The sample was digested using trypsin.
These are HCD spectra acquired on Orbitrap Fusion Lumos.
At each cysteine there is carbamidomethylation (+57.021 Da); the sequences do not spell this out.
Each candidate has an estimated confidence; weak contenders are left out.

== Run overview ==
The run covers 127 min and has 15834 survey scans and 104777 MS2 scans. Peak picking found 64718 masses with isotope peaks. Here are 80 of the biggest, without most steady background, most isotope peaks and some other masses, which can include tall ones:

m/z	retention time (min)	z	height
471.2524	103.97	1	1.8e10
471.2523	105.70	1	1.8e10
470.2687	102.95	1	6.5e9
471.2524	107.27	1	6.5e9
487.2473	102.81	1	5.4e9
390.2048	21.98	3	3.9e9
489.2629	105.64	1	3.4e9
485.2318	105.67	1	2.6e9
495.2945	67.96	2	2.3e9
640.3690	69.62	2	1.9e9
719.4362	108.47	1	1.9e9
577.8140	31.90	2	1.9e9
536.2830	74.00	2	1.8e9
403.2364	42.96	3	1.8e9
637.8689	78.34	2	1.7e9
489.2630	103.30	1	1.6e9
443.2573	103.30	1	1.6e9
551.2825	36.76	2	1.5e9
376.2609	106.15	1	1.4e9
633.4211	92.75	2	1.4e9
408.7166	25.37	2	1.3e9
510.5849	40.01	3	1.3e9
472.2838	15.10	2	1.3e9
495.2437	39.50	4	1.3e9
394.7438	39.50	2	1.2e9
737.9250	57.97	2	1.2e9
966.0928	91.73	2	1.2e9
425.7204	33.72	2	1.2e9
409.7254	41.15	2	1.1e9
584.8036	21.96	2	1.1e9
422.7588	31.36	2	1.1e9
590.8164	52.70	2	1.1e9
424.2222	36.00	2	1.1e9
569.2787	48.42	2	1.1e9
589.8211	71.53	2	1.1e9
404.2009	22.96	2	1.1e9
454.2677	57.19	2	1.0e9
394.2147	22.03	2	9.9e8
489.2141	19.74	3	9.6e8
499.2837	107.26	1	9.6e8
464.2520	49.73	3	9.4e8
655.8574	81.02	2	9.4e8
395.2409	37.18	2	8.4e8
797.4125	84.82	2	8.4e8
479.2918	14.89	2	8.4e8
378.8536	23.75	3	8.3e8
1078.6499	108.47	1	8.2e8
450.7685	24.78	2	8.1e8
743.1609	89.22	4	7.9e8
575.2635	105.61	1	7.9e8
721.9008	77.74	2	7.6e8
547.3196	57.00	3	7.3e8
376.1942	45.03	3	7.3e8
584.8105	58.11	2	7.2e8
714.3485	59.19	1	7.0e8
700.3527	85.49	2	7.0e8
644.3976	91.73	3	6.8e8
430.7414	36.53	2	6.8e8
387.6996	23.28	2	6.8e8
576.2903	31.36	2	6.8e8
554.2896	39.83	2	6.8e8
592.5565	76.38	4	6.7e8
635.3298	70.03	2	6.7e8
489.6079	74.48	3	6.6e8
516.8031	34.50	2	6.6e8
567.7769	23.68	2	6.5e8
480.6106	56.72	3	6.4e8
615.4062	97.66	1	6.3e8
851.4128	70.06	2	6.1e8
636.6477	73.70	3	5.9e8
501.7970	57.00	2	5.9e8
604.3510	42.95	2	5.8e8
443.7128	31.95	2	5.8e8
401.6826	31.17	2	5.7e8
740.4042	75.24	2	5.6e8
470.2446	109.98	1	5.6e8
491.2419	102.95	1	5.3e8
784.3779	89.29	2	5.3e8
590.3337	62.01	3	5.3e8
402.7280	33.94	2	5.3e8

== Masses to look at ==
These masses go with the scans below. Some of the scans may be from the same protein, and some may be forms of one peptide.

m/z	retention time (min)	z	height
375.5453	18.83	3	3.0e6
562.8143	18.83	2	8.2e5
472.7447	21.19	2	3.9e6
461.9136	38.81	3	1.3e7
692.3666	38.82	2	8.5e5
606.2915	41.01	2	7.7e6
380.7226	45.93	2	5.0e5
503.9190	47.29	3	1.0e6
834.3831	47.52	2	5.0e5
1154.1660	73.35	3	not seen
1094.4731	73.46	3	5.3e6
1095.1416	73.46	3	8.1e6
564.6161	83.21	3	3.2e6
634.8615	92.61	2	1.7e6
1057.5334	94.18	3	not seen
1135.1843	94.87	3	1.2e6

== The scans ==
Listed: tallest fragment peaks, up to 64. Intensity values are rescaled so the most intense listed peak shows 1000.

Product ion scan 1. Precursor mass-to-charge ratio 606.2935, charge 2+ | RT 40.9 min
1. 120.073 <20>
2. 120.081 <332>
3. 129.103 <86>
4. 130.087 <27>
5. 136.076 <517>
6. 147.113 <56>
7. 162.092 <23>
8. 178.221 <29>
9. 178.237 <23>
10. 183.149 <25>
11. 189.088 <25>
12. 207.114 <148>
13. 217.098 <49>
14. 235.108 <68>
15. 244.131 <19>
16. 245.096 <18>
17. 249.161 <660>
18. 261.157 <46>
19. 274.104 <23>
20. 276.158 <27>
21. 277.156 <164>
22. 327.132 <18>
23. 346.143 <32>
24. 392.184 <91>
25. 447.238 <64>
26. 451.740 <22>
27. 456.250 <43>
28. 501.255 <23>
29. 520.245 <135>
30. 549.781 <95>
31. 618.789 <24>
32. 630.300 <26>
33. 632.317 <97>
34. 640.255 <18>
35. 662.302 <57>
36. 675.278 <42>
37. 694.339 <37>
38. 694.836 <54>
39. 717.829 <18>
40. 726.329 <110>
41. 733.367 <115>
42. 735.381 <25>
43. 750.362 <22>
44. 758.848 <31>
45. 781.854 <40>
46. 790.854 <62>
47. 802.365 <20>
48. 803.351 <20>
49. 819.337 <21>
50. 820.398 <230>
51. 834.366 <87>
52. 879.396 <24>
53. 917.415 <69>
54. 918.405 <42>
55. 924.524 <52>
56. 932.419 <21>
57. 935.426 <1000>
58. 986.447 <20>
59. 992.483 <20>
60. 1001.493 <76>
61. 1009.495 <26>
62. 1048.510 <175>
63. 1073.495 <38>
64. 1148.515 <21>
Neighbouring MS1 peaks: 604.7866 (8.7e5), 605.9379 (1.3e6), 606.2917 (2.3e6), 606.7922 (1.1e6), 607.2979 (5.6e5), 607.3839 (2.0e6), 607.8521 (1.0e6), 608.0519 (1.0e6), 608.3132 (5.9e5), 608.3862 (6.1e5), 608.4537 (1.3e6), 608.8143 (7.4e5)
Peptide call: YLDSTGQWNK
Probability: 90%
Fragment assignments:
- y1-H2O, 129.103
- y1-NH3, 130.087
- imm. Y, 136.076
- y1, 147.113
- internal-ST, 189.088
- y2-NH3, 244.131
- a2, 249.161
- y2, 261.157
- b2, 277.156
- b3, 392.184
- y3, 447.238
- y5, 632.317
- y6, 733.367
- y7, 820.398
- y8-H2O, 917.415
- y8-NH3, 918.405
- y8, 935.426
- y9, 1048.510

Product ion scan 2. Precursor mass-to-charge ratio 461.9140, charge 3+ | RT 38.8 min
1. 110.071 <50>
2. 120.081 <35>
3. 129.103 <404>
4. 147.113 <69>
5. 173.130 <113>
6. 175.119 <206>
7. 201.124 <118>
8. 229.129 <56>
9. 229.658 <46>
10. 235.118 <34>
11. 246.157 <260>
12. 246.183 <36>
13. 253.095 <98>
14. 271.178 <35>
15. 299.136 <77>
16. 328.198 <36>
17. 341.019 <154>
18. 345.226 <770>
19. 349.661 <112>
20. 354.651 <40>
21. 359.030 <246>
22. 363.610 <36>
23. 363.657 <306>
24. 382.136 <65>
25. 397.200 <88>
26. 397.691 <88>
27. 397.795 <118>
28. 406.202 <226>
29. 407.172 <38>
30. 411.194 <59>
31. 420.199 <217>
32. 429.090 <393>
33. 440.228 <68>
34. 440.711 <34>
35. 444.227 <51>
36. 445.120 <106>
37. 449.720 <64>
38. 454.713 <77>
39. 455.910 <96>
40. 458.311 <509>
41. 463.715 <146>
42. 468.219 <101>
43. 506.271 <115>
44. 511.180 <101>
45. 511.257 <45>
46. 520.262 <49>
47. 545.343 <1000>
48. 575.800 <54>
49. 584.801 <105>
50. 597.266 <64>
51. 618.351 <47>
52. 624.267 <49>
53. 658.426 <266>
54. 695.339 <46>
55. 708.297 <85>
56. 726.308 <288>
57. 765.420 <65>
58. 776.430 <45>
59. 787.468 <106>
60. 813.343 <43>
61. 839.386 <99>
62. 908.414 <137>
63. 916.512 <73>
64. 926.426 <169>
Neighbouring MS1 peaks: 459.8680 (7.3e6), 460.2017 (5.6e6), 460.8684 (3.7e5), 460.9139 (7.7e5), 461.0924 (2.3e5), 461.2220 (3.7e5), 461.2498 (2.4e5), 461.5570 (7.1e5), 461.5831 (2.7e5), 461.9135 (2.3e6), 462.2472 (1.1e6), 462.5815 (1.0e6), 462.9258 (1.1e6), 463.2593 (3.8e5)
Peptide call: SKDHEELSLVAR
Probability: 98%
Fragment assignments:
- imm. H, 110.071
- internal-LS-CO, 173.130
- y1, 175.119
- internal-LS, 201.124
- y2-NH3, 229.129
- y4²⁺, 229.658
- y2, 246.157
- internal-DH, 253.095
- b5²⁺, 299.136
- y3-NH3, 328.198
- y3, 345.226
- b6-H2O²⁺, 354.651
- b6²⁺, 363.657
- internal-DHE, 382.136
- b7-H2O²⁺, 411.194
- b7²⁺, 420.199
- a4, 440.228
- b8-H2O²⁺, 454.713
- precursor-H2O³⁺, 455.910
- y4, 458.311
- b8²⁺, 463.715
- b4, 468.219
- internal-DHEE, 511.180
- b9-H2O²⁺, 511.257
- b9²⁺, 520.262
- y5, 545.343
- y10-H2O²⁺, 575.800
- y10²⁺, 584.801
- b5, 597.266
- y6, 658.426
- b6-H2O, 708.297
- b6, 726.308
- y7, 787.468
- b7, 839.386
- b8-H2O, 908.414
- y8, 916.512
- b8, 926.426

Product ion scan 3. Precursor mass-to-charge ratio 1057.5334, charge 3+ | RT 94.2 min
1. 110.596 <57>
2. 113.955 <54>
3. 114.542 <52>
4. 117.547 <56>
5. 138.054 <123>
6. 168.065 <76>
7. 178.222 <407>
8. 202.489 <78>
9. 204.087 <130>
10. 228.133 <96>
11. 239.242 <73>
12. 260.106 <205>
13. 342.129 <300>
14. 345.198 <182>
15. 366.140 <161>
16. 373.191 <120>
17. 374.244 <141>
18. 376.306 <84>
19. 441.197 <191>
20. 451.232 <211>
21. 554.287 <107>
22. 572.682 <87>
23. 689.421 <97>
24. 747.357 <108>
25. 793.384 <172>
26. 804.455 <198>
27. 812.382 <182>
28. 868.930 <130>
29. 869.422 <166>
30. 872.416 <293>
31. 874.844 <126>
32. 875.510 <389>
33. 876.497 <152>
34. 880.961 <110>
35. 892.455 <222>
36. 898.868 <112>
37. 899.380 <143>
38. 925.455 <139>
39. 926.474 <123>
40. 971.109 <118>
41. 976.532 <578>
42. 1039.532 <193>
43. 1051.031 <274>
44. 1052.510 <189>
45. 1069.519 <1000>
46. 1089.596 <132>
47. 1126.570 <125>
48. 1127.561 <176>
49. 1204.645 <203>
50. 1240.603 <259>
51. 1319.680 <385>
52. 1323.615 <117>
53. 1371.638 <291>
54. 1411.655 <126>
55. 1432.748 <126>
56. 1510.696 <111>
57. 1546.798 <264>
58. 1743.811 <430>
Peptide call: KEPVGNDESIPEDVLNLDDLTADTLTNLK with an M+2 precursor
Probability: 65%
Close rivals: KEPVGNDESIPEDVLN(deam)LDDLTADTLTNLK with an M+1 precursor (15%); KEPVGN(deam)DESIPEDVLNLDDLTADTLTNLK with an M+1 precursor (10%)
Either deamidation, or the instrument picked a heavier isotope.
Fragment assignments (first sequence):
- internal-PED, 342.129
- y3, 374.244
- internal-PEDV, 441.197
- internal-PEDVL, 554.287
- y6, 689.421
- y7, 804.455
- b16²⁺, 868.930
- b17²⁺, 925.455
- y9, 976.532
- b10-NH3, 1052.510
- b10, 1069.519
- y10, 1089.596
- y11, 1204.645
- b23²⁺, 1240.603
- y12, 1319.680
- y13, 1432.748
- y14, 1546.798

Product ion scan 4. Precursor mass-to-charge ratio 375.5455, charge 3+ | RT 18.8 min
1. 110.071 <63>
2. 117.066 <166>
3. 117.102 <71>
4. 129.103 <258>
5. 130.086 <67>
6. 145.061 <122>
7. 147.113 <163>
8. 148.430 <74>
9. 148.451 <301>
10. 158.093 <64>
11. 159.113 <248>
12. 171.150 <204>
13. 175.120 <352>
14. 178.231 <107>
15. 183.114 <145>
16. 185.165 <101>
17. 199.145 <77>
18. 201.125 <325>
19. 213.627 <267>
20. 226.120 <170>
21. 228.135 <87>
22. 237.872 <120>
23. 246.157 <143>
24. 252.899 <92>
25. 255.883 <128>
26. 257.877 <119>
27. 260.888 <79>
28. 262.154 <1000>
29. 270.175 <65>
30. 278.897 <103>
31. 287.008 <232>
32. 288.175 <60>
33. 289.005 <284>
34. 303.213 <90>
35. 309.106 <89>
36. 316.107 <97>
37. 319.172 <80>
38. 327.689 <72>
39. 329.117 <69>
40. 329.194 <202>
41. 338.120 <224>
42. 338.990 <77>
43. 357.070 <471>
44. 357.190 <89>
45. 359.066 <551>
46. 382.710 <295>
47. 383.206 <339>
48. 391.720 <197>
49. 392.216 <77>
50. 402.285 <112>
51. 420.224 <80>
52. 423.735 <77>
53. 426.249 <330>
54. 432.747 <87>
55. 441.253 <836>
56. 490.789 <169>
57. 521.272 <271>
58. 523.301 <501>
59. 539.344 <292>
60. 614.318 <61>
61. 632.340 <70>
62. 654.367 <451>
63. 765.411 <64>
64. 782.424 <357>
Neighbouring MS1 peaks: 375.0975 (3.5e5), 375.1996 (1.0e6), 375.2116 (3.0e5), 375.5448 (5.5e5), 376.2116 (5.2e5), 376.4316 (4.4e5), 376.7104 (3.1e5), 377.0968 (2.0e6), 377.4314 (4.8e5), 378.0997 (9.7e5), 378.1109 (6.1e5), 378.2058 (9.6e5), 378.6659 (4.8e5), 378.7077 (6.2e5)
Peptide call: GSVVQDHVRK
Probability: 99%
Fragment assignments:
- imm. H, 110.071
- a2, 117.066
- y1-H2O, 129.103
- y1-NH3, 130.086
- b2, 145.061
- y1, 147.113
- b3-H2O, 226.120
- y4²⁺, 270.175
- y2, 303.213
- y5-NH3²⁺, 319.172
- y5²⁺, 327.689
- y6-H2O²⁺, 382.710
- y6-NH3²⁺, 383.206
- y6²⁺, 391.720
- y3, 402.285
- y7²⁺, 441.253
- y8²⁺, 490.789
- y4, 539.344
- y5, 654.367
- y6-NH3, 765.411
- y6, 782.424

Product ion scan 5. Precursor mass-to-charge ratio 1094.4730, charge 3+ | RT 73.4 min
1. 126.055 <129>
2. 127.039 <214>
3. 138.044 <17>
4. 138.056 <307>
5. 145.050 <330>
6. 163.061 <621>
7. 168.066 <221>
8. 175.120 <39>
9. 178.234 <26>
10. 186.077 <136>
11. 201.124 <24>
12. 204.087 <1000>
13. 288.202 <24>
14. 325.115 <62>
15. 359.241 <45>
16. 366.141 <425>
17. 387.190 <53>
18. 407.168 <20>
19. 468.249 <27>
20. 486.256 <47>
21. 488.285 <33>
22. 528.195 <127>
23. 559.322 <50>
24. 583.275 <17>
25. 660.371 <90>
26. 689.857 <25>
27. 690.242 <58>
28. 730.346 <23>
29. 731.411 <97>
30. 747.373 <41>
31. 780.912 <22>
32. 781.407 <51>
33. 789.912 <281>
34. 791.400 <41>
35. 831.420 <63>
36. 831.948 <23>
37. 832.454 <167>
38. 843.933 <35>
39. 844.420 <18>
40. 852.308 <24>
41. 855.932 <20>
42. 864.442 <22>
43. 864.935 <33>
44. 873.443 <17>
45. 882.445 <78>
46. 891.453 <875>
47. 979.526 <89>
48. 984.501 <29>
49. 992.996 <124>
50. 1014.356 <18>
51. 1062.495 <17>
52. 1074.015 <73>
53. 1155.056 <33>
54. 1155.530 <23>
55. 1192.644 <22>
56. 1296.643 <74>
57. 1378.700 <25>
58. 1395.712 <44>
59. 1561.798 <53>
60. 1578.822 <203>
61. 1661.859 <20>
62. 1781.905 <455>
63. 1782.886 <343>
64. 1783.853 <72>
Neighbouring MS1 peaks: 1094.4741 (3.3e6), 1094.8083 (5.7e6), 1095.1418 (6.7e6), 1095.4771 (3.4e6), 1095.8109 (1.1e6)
Peptide call: SLGEVN(HexNAc2Hex8)FTATAEALR
Probability: 90%
Fragment assignments:
- ox HexNAc fragment, 138.056
- ox HexNAc-2H2O, 168.066
- y1, 175.120
- ox HexNAc-H2O, 186.077
- b2, 201.124
- ox HexNAc, 204.087
- y2, 288.202
- y3, 359.241
- ox HexHexNAc, 366.141
- b4, 387.190
- b5-H2O, 468.249
- b5, 486.256
- y4, 488.285
- ox Hex2HexNAc, 528.195
- y5, 559.322
- b6-NH3, 583.275
- y6, 660.371
- y13²⁺, 689.857
- b7-NH3, 730.346
- y7, 731.411
- b7, 747.373
- Y0²⁺, 789.912
- y8, 832.454
- Y1²⁺, 891.453
- y9, 979.526
- Y2²⁺, 992.996
- Y3²⁺, 1074.015
- Y4²⁺, 1155.056
- y11, 1192.644
- y13, 1378.700
- Y0, 1578.822
- Y1, 1781.905

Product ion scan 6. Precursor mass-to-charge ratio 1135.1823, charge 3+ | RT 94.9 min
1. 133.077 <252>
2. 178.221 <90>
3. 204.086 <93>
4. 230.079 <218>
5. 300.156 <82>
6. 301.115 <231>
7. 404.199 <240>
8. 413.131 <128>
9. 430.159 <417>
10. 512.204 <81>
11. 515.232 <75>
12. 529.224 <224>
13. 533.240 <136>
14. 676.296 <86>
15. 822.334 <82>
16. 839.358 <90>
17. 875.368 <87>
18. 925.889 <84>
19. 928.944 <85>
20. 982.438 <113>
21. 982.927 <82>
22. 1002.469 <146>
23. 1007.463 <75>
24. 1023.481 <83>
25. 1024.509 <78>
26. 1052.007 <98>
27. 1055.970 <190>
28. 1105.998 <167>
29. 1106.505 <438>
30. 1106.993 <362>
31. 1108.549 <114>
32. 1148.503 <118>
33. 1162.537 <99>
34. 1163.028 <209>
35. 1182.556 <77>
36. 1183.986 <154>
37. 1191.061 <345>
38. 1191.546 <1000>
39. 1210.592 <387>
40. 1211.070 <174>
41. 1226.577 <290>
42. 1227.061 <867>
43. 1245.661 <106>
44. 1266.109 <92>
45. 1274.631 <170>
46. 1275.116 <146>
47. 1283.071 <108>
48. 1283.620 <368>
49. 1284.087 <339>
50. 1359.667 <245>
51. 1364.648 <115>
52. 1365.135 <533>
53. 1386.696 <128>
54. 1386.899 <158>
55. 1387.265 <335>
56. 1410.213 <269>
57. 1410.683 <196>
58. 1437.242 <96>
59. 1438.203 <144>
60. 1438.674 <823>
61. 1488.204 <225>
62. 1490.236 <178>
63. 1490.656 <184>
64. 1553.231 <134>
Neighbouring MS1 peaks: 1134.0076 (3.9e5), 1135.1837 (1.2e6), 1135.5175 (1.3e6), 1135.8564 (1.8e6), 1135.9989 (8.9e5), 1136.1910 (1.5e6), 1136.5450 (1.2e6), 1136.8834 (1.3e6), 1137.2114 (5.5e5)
Peptide call: DNAEVFYLAGLTFLTNANADDTRENDEPCK
Probability: 90%
Fragment assignments:
- b2, 230.079
- internal-AEV, 300.156
- b3, 301.115
- y3, 404.199
- b4-NH3, 413.131
- b4, 430.159
- b5-NH3, 512.204
- y4-H2O, 515.232
- b5, 529.224
- y4, 533.240
- b6, 676.296
- b7-NH3, 822.334
- b7, 839.358
- b9, 1023.481
- y19²⁺, 1105.998
- y9, 1148.503
- y20²⁺, 1162.537
- y22²⁺, 1226.577
- y24²⁺, 1364.648

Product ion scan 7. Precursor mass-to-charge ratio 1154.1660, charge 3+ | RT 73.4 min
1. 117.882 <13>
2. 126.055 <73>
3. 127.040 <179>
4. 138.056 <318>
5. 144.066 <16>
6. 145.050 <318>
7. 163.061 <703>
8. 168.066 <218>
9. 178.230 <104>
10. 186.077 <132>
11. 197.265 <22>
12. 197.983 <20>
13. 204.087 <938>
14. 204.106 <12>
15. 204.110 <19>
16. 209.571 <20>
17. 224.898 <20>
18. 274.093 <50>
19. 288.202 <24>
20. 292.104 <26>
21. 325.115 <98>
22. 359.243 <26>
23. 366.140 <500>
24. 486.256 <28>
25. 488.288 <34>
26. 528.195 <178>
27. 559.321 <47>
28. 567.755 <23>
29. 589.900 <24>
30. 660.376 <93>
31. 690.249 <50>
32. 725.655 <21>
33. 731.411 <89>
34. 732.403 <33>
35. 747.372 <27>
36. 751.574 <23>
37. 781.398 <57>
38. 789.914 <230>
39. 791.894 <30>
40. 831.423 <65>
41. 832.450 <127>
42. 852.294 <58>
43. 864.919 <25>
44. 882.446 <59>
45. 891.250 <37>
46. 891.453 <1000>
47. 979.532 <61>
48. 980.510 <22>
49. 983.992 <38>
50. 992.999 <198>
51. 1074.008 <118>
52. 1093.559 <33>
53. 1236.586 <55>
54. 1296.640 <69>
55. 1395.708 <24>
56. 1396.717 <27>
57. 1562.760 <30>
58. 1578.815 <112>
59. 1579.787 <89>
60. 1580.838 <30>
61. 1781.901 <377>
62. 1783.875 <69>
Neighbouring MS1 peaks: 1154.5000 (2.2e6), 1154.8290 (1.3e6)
Peptide call: SLGEVNFTATAEALR with an N-glycan of about 1882 Da, composition not settled
Probability: 90%
Fragment assignments:
- ox HexNAc fragment, 138.056
- ox HexNAc fragment, 144.066
- ox HexNAc-2H2O, 168.066
- ox HexNAc-H2O, 186.077
- ox HexNAc, 204.087
- ox NeuAc-H2O, 274.093
- y2, 288.202
- ox NeuAc, 292.104
- y3, 359.243
- ox HexHexNAc, 366.140
- b5, 486.256
- y4, 488.288
- ox Hex2HexNAc, 528.195
- y5, 559.321
- y6, 660.376
- y7, 731.411
- b7, 747.372
- Y0²⁺, 789.914
- y8, 832.450
- Y1²⁺, 891.453
- y9, 979.532
- Y2²⁺, 992.999
- Y3²⁺, 1074.008
- y10, 1093.559
- Y0, 1578.815
- Y1, 1781.901

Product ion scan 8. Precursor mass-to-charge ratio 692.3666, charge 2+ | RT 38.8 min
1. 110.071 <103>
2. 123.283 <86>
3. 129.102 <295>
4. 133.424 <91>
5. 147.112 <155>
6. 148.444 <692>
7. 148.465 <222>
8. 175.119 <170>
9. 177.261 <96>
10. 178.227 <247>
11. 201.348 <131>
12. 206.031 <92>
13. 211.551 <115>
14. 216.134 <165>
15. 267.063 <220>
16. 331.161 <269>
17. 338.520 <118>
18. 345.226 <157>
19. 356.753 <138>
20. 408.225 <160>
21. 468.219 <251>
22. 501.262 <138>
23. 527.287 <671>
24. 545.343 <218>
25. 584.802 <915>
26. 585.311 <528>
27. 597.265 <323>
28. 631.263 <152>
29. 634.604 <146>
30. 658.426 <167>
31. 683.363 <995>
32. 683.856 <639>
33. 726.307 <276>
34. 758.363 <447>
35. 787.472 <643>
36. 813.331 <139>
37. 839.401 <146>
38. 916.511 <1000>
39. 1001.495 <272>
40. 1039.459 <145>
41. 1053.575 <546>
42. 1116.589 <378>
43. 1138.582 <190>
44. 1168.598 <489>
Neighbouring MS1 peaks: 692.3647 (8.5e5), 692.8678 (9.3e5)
The same neutral mass as scan 2, in a different charge state and at about the same time. Recurring here: that scan's b7, y1, y3, y5, y6, y7, y8 and y10²⁺.
Peptide call: SKDHEELSLVAR
Probability: 99%
Fragment assignments:
- imm. H, 110.071
- y1, 175.119
- b2, 216.134
- b3, 331.161
- y3, 345.226
- b4, 468.219
- y9²⁺, 527.287
- y5, 545.343
- y10²⁺, 584.802
- b5, 597.265
- y6, 658.426
- precursor-H2O²⁺, 683.363
- precursor-NH3²⁺, 683.856
- b6, 726.307
- y7, 787.472
- b7, 839.401
- y8, 916.511
- y9, 1053.575
- b10, 1138.582
- y10, 1168.598

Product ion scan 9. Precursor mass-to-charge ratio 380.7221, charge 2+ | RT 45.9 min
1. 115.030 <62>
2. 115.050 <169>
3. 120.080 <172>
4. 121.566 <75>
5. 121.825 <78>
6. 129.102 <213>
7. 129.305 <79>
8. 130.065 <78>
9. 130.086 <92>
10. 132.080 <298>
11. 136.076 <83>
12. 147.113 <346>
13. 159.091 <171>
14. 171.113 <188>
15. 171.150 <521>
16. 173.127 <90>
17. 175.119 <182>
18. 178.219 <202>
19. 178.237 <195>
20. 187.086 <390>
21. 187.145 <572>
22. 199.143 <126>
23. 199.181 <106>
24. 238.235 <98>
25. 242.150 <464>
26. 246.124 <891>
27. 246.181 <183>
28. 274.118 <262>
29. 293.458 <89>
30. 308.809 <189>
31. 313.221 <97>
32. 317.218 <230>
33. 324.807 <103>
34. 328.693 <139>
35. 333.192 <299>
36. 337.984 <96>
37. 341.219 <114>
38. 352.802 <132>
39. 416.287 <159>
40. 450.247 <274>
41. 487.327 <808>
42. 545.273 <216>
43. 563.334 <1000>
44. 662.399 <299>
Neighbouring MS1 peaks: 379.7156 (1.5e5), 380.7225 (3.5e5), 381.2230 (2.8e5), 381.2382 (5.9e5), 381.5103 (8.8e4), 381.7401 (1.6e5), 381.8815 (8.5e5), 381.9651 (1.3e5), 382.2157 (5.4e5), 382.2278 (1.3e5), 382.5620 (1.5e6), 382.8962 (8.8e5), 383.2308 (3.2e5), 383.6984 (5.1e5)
Peptide call: SWAVAVK
Probability: 98%
Fragment assignments:
- y1-H2O, 129.102
- y1-NH3, 130.086
- y1, 147.113
- imm. W, 159.091
- internal-AVA, 242.150
- a2, 246.124
- y2, 246.181
- b2, 274.118
- y3, 317.218
- y6-NH3²⁺, 328.693
- internal-AVAV, 341.219
- y4, 416.287
- y5, 487.327

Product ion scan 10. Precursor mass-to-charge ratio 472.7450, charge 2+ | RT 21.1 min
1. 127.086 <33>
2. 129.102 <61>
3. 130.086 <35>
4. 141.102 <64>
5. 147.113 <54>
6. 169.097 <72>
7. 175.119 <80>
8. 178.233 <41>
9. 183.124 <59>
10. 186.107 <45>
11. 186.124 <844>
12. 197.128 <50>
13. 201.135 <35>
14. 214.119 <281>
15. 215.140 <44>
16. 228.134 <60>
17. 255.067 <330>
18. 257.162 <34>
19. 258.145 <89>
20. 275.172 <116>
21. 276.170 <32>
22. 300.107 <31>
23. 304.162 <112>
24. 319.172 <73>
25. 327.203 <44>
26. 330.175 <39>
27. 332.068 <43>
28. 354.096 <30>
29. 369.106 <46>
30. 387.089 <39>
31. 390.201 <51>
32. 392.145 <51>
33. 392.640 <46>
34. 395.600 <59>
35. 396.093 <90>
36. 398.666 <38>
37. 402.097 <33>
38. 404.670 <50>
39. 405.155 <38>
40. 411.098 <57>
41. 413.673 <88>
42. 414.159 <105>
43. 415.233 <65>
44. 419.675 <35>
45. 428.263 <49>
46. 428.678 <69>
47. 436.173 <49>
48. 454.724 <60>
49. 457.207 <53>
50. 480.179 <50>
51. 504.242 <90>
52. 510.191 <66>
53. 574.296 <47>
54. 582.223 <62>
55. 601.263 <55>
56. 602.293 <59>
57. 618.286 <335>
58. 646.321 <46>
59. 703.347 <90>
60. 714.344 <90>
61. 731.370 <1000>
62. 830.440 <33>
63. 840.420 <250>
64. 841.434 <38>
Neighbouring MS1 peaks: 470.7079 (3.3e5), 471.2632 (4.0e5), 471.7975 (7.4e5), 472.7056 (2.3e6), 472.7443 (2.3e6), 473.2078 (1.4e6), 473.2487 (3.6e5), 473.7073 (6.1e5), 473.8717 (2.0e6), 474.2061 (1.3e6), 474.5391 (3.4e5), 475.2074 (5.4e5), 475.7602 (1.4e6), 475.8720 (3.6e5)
Peptide call: NVLNNDQK
Probability: 99%
Fragment assignments:
- y1-H2O, 129.102
- y1-NH3, 130.086
- y1, 147.113
- a2, 186.124
- b2, 214.119
- internal-LN, 228.134
- y2-H2O, 257.162
- y2-NH3, 258.145
- y2, 275.172
- b3, 327.203
- y3, 390.201
- internal-LNND, 457.207
- y4, 504.242
- y5-NH3, 601.263
- y5, 618.286
- y6-NH3, 714.344
- y6, 731.370
- y7, 830.440

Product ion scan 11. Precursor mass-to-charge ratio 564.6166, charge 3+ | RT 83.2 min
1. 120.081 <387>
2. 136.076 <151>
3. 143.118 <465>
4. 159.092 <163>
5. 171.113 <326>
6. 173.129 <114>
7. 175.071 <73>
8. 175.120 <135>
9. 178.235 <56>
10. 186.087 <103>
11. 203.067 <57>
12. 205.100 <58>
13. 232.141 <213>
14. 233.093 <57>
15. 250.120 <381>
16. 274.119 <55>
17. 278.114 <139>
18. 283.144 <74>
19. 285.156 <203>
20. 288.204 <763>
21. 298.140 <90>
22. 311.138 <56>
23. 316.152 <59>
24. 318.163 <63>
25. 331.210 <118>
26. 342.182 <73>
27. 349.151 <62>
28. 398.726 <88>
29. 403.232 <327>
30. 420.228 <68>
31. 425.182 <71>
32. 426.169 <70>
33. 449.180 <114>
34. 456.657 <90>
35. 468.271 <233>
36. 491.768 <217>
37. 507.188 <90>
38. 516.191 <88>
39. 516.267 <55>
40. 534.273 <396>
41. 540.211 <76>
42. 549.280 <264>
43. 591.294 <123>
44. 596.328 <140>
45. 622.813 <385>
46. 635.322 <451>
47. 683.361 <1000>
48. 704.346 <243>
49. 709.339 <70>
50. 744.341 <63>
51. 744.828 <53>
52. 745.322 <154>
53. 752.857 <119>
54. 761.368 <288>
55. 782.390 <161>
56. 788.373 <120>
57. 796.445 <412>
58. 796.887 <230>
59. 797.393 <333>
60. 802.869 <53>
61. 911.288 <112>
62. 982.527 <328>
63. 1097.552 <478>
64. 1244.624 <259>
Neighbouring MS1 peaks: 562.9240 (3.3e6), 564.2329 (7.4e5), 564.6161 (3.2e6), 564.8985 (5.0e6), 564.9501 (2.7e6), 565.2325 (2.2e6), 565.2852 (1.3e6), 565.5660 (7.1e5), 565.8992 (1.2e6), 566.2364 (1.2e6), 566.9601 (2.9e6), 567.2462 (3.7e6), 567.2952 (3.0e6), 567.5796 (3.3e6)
Peptide call: VANYFDWISQHVGR
Probability: 99%
Fragment assignments:
- imm. F, 120.081
- imm. Y, 136.076
- a2, 143.118
- imm. W, 159.092
- b2, 171.113
- y1, 175.120
- internal-AN, 186.087
- y2, 232.141
- internal-NY-CO, 250.120
- internal-NY, 278.114
- internal-YF-CO, 283.144
- b3, 285.156
- internal-YF, 311.138
- y3, 331.210
- y6²⁺, 342.182
- internal-ANY, 349.151
- y7²⁺, 398.726
- internal-NYF, 425.182
- internal-YFD, 426.169
- internal-FDW, 449.180
- y4, 468.271
- y8²⁺, 491.768
- internal-NYFD, 540.211
- y9²⁺, 549.280
- y5, 596.328
- y10²⁺, 622.813
- y6, 683.361
- y11²⁺, 704.346
- y12-NH3²⁺, 752.857
- y12²⁺, 761.368
- y13-NH3²⁺, 788.373
- y7, 796.445
- y13²⁺, 796.887
- y13²⁺ iso1, 797.393
- y8, 982.527
- y9, 1097.552
- y10, 1244.624

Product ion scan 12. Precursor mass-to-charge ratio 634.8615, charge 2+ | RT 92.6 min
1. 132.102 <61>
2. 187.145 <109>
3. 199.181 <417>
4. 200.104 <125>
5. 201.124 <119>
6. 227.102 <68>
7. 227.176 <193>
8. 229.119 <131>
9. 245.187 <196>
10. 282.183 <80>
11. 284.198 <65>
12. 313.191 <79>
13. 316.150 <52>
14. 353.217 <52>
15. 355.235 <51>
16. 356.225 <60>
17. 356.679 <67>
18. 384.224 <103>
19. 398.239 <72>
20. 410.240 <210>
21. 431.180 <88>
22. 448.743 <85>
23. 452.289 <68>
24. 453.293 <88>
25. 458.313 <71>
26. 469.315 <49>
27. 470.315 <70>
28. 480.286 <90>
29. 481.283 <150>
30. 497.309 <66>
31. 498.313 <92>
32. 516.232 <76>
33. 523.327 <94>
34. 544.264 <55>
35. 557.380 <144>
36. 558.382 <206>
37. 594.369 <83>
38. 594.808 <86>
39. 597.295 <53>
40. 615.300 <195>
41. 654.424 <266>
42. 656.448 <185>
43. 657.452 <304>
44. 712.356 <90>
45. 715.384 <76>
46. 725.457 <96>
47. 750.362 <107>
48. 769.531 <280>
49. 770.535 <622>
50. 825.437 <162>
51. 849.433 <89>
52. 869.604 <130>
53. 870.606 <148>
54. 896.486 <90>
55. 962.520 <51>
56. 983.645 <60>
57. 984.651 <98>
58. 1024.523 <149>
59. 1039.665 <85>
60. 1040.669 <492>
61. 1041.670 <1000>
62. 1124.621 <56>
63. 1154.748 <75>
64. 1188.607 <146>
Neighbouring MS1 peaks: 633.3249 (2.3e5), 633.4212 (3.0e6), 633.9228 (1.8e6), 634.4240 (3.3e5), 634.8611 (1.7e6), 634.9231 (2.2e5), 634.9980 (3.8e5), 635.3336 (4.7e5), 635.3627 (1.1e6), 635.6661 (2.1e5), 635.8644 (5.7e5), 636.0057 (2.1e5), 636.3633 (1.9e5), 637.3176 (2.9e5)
Peptide call: VESDIAPIAQLL
Probability: 99%
Fragment assignments:
- y1, 132.102
- a2, 201.124
- y2-H2O, 227.176
- b2, 229.119
- y2, 245.187
- internal-IAP, 282.183
- b3, 316.150
- internal-APIA, 353.217
- y3-H2O, 355.235
- y3-NH3, 356.225
- internal-PIAQ, 410.240
- b4, 431.180
- internal-PIAQL, 523.327
- b5, 544.264
- b6-H2O, 597.295
- b6, 615.300
- y6, 654.424
- b7, 712.356
- y7, 725.457
- b8, 825.437
- b9, 896.486
- b10, 1024.523

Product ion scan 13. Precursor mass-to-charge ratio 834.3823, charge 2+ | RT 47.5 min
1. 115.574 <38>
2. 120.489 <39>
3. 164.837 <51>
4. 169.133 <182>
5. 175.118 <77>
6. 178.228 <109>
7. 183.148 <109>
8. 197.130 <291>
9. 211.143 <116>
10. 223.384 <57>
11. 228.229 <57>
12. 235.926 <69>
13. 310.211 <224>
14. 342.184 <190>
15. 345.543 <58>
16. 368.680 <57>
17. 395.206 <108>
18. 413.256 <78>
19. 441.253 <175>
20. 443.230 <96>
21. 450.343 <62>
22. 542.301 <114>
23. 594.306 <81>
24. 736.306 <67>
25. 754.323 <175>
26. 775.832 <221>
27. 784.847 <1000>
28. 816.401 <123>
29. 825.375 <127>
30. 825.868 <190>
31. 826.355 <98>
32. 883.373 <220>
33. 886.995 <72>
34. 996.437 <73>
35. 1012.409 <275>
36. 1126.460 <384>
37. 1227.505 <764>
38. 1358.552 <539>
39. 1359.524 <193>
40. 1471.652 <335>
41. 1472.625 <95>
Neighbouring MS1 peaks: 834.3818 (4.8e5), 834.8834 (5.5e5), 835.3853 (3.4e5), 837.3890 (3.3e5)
Peptide call: VPLMTNEECQAGYR
Probability: 99%
Fragment assignments:
- a2, 169.133
- y1, 175.118
- internal-PL-CO, 183.148
- b2, 197.130
- internal-PL, 211.143
- b3, 310.211
- internal-PLM, 342.184
- y3, 395.206
- a4, 413.256
- b4, 441.253
- internal-PLMT, 443.230
- b5, 542.301
- y5, 594.306
- y12²⁺, 736.306
- y6, 754.323
- y13-H2O²⁺, 775.832
- y13²⁺, 784.847
- precursor-H2O²⁺, 825.375
- precursor-NH3²⁺, 825.868
- y7, 883.373
- y8, 1012.409
- y9, 1126.460
- y10, 1227.505
- y11, 1358.552
- y12, 1471.652

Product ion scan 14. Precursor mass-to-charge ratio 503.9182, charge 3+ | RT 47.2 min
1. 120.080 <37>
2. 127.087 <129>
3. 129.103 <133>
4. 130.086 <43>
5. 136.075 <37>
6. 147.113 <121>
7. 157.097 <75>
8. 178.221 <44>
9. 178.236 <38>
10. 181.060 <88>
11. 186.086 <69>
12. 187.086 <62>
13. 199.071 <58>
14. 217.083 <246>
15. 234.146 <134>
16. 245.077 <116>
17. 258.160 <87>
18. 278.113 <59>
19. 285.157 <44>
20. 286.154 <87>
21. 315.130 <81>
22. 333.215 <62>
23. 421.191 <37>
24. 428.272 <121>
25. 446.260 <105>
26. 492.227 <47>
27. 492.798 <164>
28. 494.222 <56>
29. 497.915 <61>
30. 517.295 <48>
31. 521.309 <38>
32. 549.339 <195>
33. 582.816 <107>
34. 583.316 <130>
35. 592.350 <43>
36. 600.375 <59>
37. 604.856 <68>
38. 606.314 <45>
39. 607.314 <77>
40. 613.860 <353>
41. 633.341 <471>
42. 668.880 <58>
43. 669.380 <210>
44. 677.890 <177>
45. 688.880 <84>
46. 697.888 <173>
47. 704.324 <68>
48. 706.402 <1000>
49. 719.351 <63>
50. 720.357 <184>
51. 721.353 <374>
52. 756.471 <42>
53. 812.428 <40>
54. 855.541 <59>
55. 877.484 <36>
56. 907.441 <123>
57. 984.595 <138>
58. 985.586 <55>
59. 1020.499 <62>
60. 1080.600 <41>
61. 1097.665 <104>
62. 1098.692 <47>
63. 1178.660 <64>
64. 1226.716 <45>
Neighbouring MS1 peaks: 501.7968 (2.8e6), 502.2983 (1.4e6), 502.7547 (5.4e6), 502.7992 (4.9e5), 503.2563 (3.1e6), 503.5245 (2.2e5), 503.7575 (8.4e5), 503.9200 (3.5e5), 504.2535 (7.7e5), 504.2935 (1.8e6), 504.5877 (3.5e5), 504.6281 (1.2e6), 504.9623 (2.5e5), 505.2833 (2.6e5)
Peptide call: DETMRPSTAFQVK
Probability: 99%
Fragment assignments:
- imm. F, 120.080
- y1-H2O, 129.103
- y1-NH3, 130.086
- y1, 147.113
- a2, 217.083
- b2, 245.077
- precursor-H2O³⁺, 497.915
- y9²⁺, 517.295
- y4, 521.309
- y10²⁺, 582.816
- y10²⁺ iso1, 583.316
- y5, 592.350
- y11²⁺, 633.341
- y8, 877.484
Looks chimeric with: VGQEIEVRPGIVSK, 3+, precursor 504.29. Ions: b2 157.097, y2 234.146, b3 285.157, y3 333.215, y6 600.375, y7 756.471, y8 855.541, b11 1178.660, y11 1226.716

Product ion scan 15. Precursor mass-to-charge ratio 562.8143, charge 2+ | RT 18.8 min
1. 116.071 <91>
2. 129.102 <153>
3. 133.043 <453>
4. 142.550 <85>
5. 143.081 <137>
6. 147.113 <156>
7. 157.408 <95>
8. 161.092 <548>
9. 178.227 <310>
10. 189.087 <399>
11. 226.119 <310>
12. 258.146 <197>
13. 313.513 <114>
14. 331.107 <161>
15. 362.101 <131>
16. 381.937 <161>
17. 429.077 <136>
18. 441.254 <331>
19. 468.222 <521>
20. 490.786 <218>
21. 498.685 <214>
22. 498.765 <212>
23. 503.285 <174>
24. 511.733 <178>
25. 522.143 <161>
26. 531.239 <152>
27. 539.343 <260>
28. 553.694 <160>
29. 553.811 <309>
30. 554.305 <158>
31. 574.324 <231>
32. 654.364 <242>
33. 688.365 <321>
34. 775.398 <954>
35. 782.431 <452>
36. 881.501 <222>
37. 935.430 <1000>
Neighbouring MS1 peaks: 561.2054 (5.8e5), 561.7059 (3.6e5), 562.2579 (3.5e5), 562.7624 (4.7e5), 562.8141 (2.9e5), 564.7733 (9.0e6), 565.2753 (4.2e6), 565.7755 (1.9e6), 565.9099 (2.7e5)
The same neutral mass as scan 4, at another charge and at about the same time. The peaks in common include scan 4's y1, y4, y5, y6, y7²⁺ and y8²⁺.
Peptide call: GSVVQDHVRK
Probability: 99%
Fragment assignments:
- y1-H2O, 129.102
- y1, 147.113
- b3-H2O, 226.119
- y7²⁺, 441.254
- y8²⁺, 490.786
- y4, 539.343
- precursor-H2O²⁺, 553.811
- precursor-NH3²⁺, 554.305
- y5, 654.364
- y6, 782.431
- y7, 881.501
Looks chimeric with: TSCSNANLEK, 2+, precursor 562.26. Ions: b2 189.087, y4 503.285, y5 574.324, y6 688.365, y7 775.398, y8 935.430

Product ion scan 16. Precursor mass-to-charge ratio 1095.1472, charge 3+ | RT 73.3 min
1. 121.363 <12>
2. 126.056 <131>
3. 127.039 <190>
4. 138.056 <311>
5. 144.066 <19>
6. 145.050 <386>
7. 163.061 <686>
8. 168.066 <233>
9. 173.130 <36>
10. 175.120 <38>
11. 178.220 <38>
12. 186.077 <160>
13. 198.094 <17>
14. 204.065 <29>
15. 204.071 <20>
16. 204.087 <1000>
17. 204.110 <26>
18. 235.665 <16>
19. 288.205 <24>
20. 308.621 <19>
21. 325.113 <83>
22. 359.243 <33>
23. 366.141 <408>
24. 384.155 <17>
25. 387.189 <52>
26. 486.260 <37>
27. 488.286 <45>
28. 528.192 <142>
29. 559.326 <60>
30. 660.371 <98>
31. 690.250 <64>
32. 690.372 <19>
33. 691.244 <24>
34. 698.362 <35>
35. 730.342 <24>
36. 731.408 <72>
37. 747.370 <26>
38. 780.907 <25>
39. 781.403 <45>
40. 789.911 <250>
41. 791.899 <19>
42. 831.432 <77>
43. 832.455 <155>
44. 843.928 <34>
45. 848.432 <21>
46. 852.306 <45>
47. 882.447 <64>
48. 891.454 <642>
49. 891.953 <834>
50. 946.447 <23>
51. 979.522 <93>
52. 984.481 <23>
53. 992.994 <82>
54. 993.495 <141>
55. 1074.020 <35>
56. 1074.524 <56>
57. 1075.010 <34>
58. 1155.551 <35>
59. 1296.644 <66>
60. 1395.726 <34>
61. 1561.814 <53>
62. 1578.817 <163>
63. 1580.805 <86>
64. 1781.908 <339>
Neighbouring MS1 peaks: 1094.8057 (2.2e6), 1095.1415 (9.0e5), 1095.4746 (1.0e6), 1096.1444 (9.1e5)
Peptide call: SLGEVN(HexNAc6Hex3)FTATAEALR
Probability: 90%
Fragment assignments:
- ox HexNAc fragment, 138.056
- ox HexNAc fragment, 144.066
- ox HexNAc-2H2O, 168.066
- a2, 173.130
- y1, 175.120
- ox HexNAc-H2O, 186.077
- ox HexNAc, 204.087
- y2, 288.205
- y3, 359.243
- ox HexHexNAc, 366.141
- b4, 387.189
- b5, 486.260
- y4, 488.286
- ox Hex2HexNAc, 528.192
- y5, 559.326
- y6, 660.371
- b7-NH3, 730.342
- y7, 731.408
- b7, 747.370
- Y0²⁺, 789.911
- y8, 832.455
- b8, 848.432
- Y1²⁺, 891.454
- Y1²⁺ iso1, 891.953
- y9, 979.522
- Y2²⁺, 992.994
- Y2²⁺ iso1, 993.495
- Y3²⁺, 1074.020
- b11-NH3, 1074.524
- Y0, 1578.817
- Y1, 1781.908

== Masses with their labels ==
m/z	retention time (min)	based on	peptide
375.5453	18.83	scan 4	GSVVQDHVRK
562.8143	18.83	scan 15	GSVVQDHVRK
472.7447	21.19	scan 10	NVLNNDQK
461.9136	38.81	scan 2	SKDHEELSLVAR
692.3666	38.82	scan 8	SKDHEELSLVAR
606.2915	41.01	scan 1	YLDSTGQWNK
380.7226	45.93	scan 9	SWAVAVK
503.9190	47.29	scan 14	DETMRPSTAFQVK
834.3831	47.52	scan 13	VPLMTNEECQAGYR
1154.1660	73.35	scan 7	SLGEVNFTATAEALR, glycosylated (about 1882 Da of glycan, composition uncertain)
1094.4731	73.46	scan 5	SLGEVN(HexNAc2Hex8)FTATAEALR
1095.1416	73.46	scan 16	SLGEVN(HexNAc6Hex3)FTATAEALR
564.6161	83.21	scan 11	VANYFDWISQHVGR
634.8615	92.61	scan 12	VESDIAPIAQLL
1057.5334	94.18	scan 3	KEPVGNDESIPEDVLNLDDLTADTLTNLK with an M+2 precursor (uncertain)
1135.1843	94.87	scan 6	DNAEVFYLAGLTFLTNANADDTRENDEPCK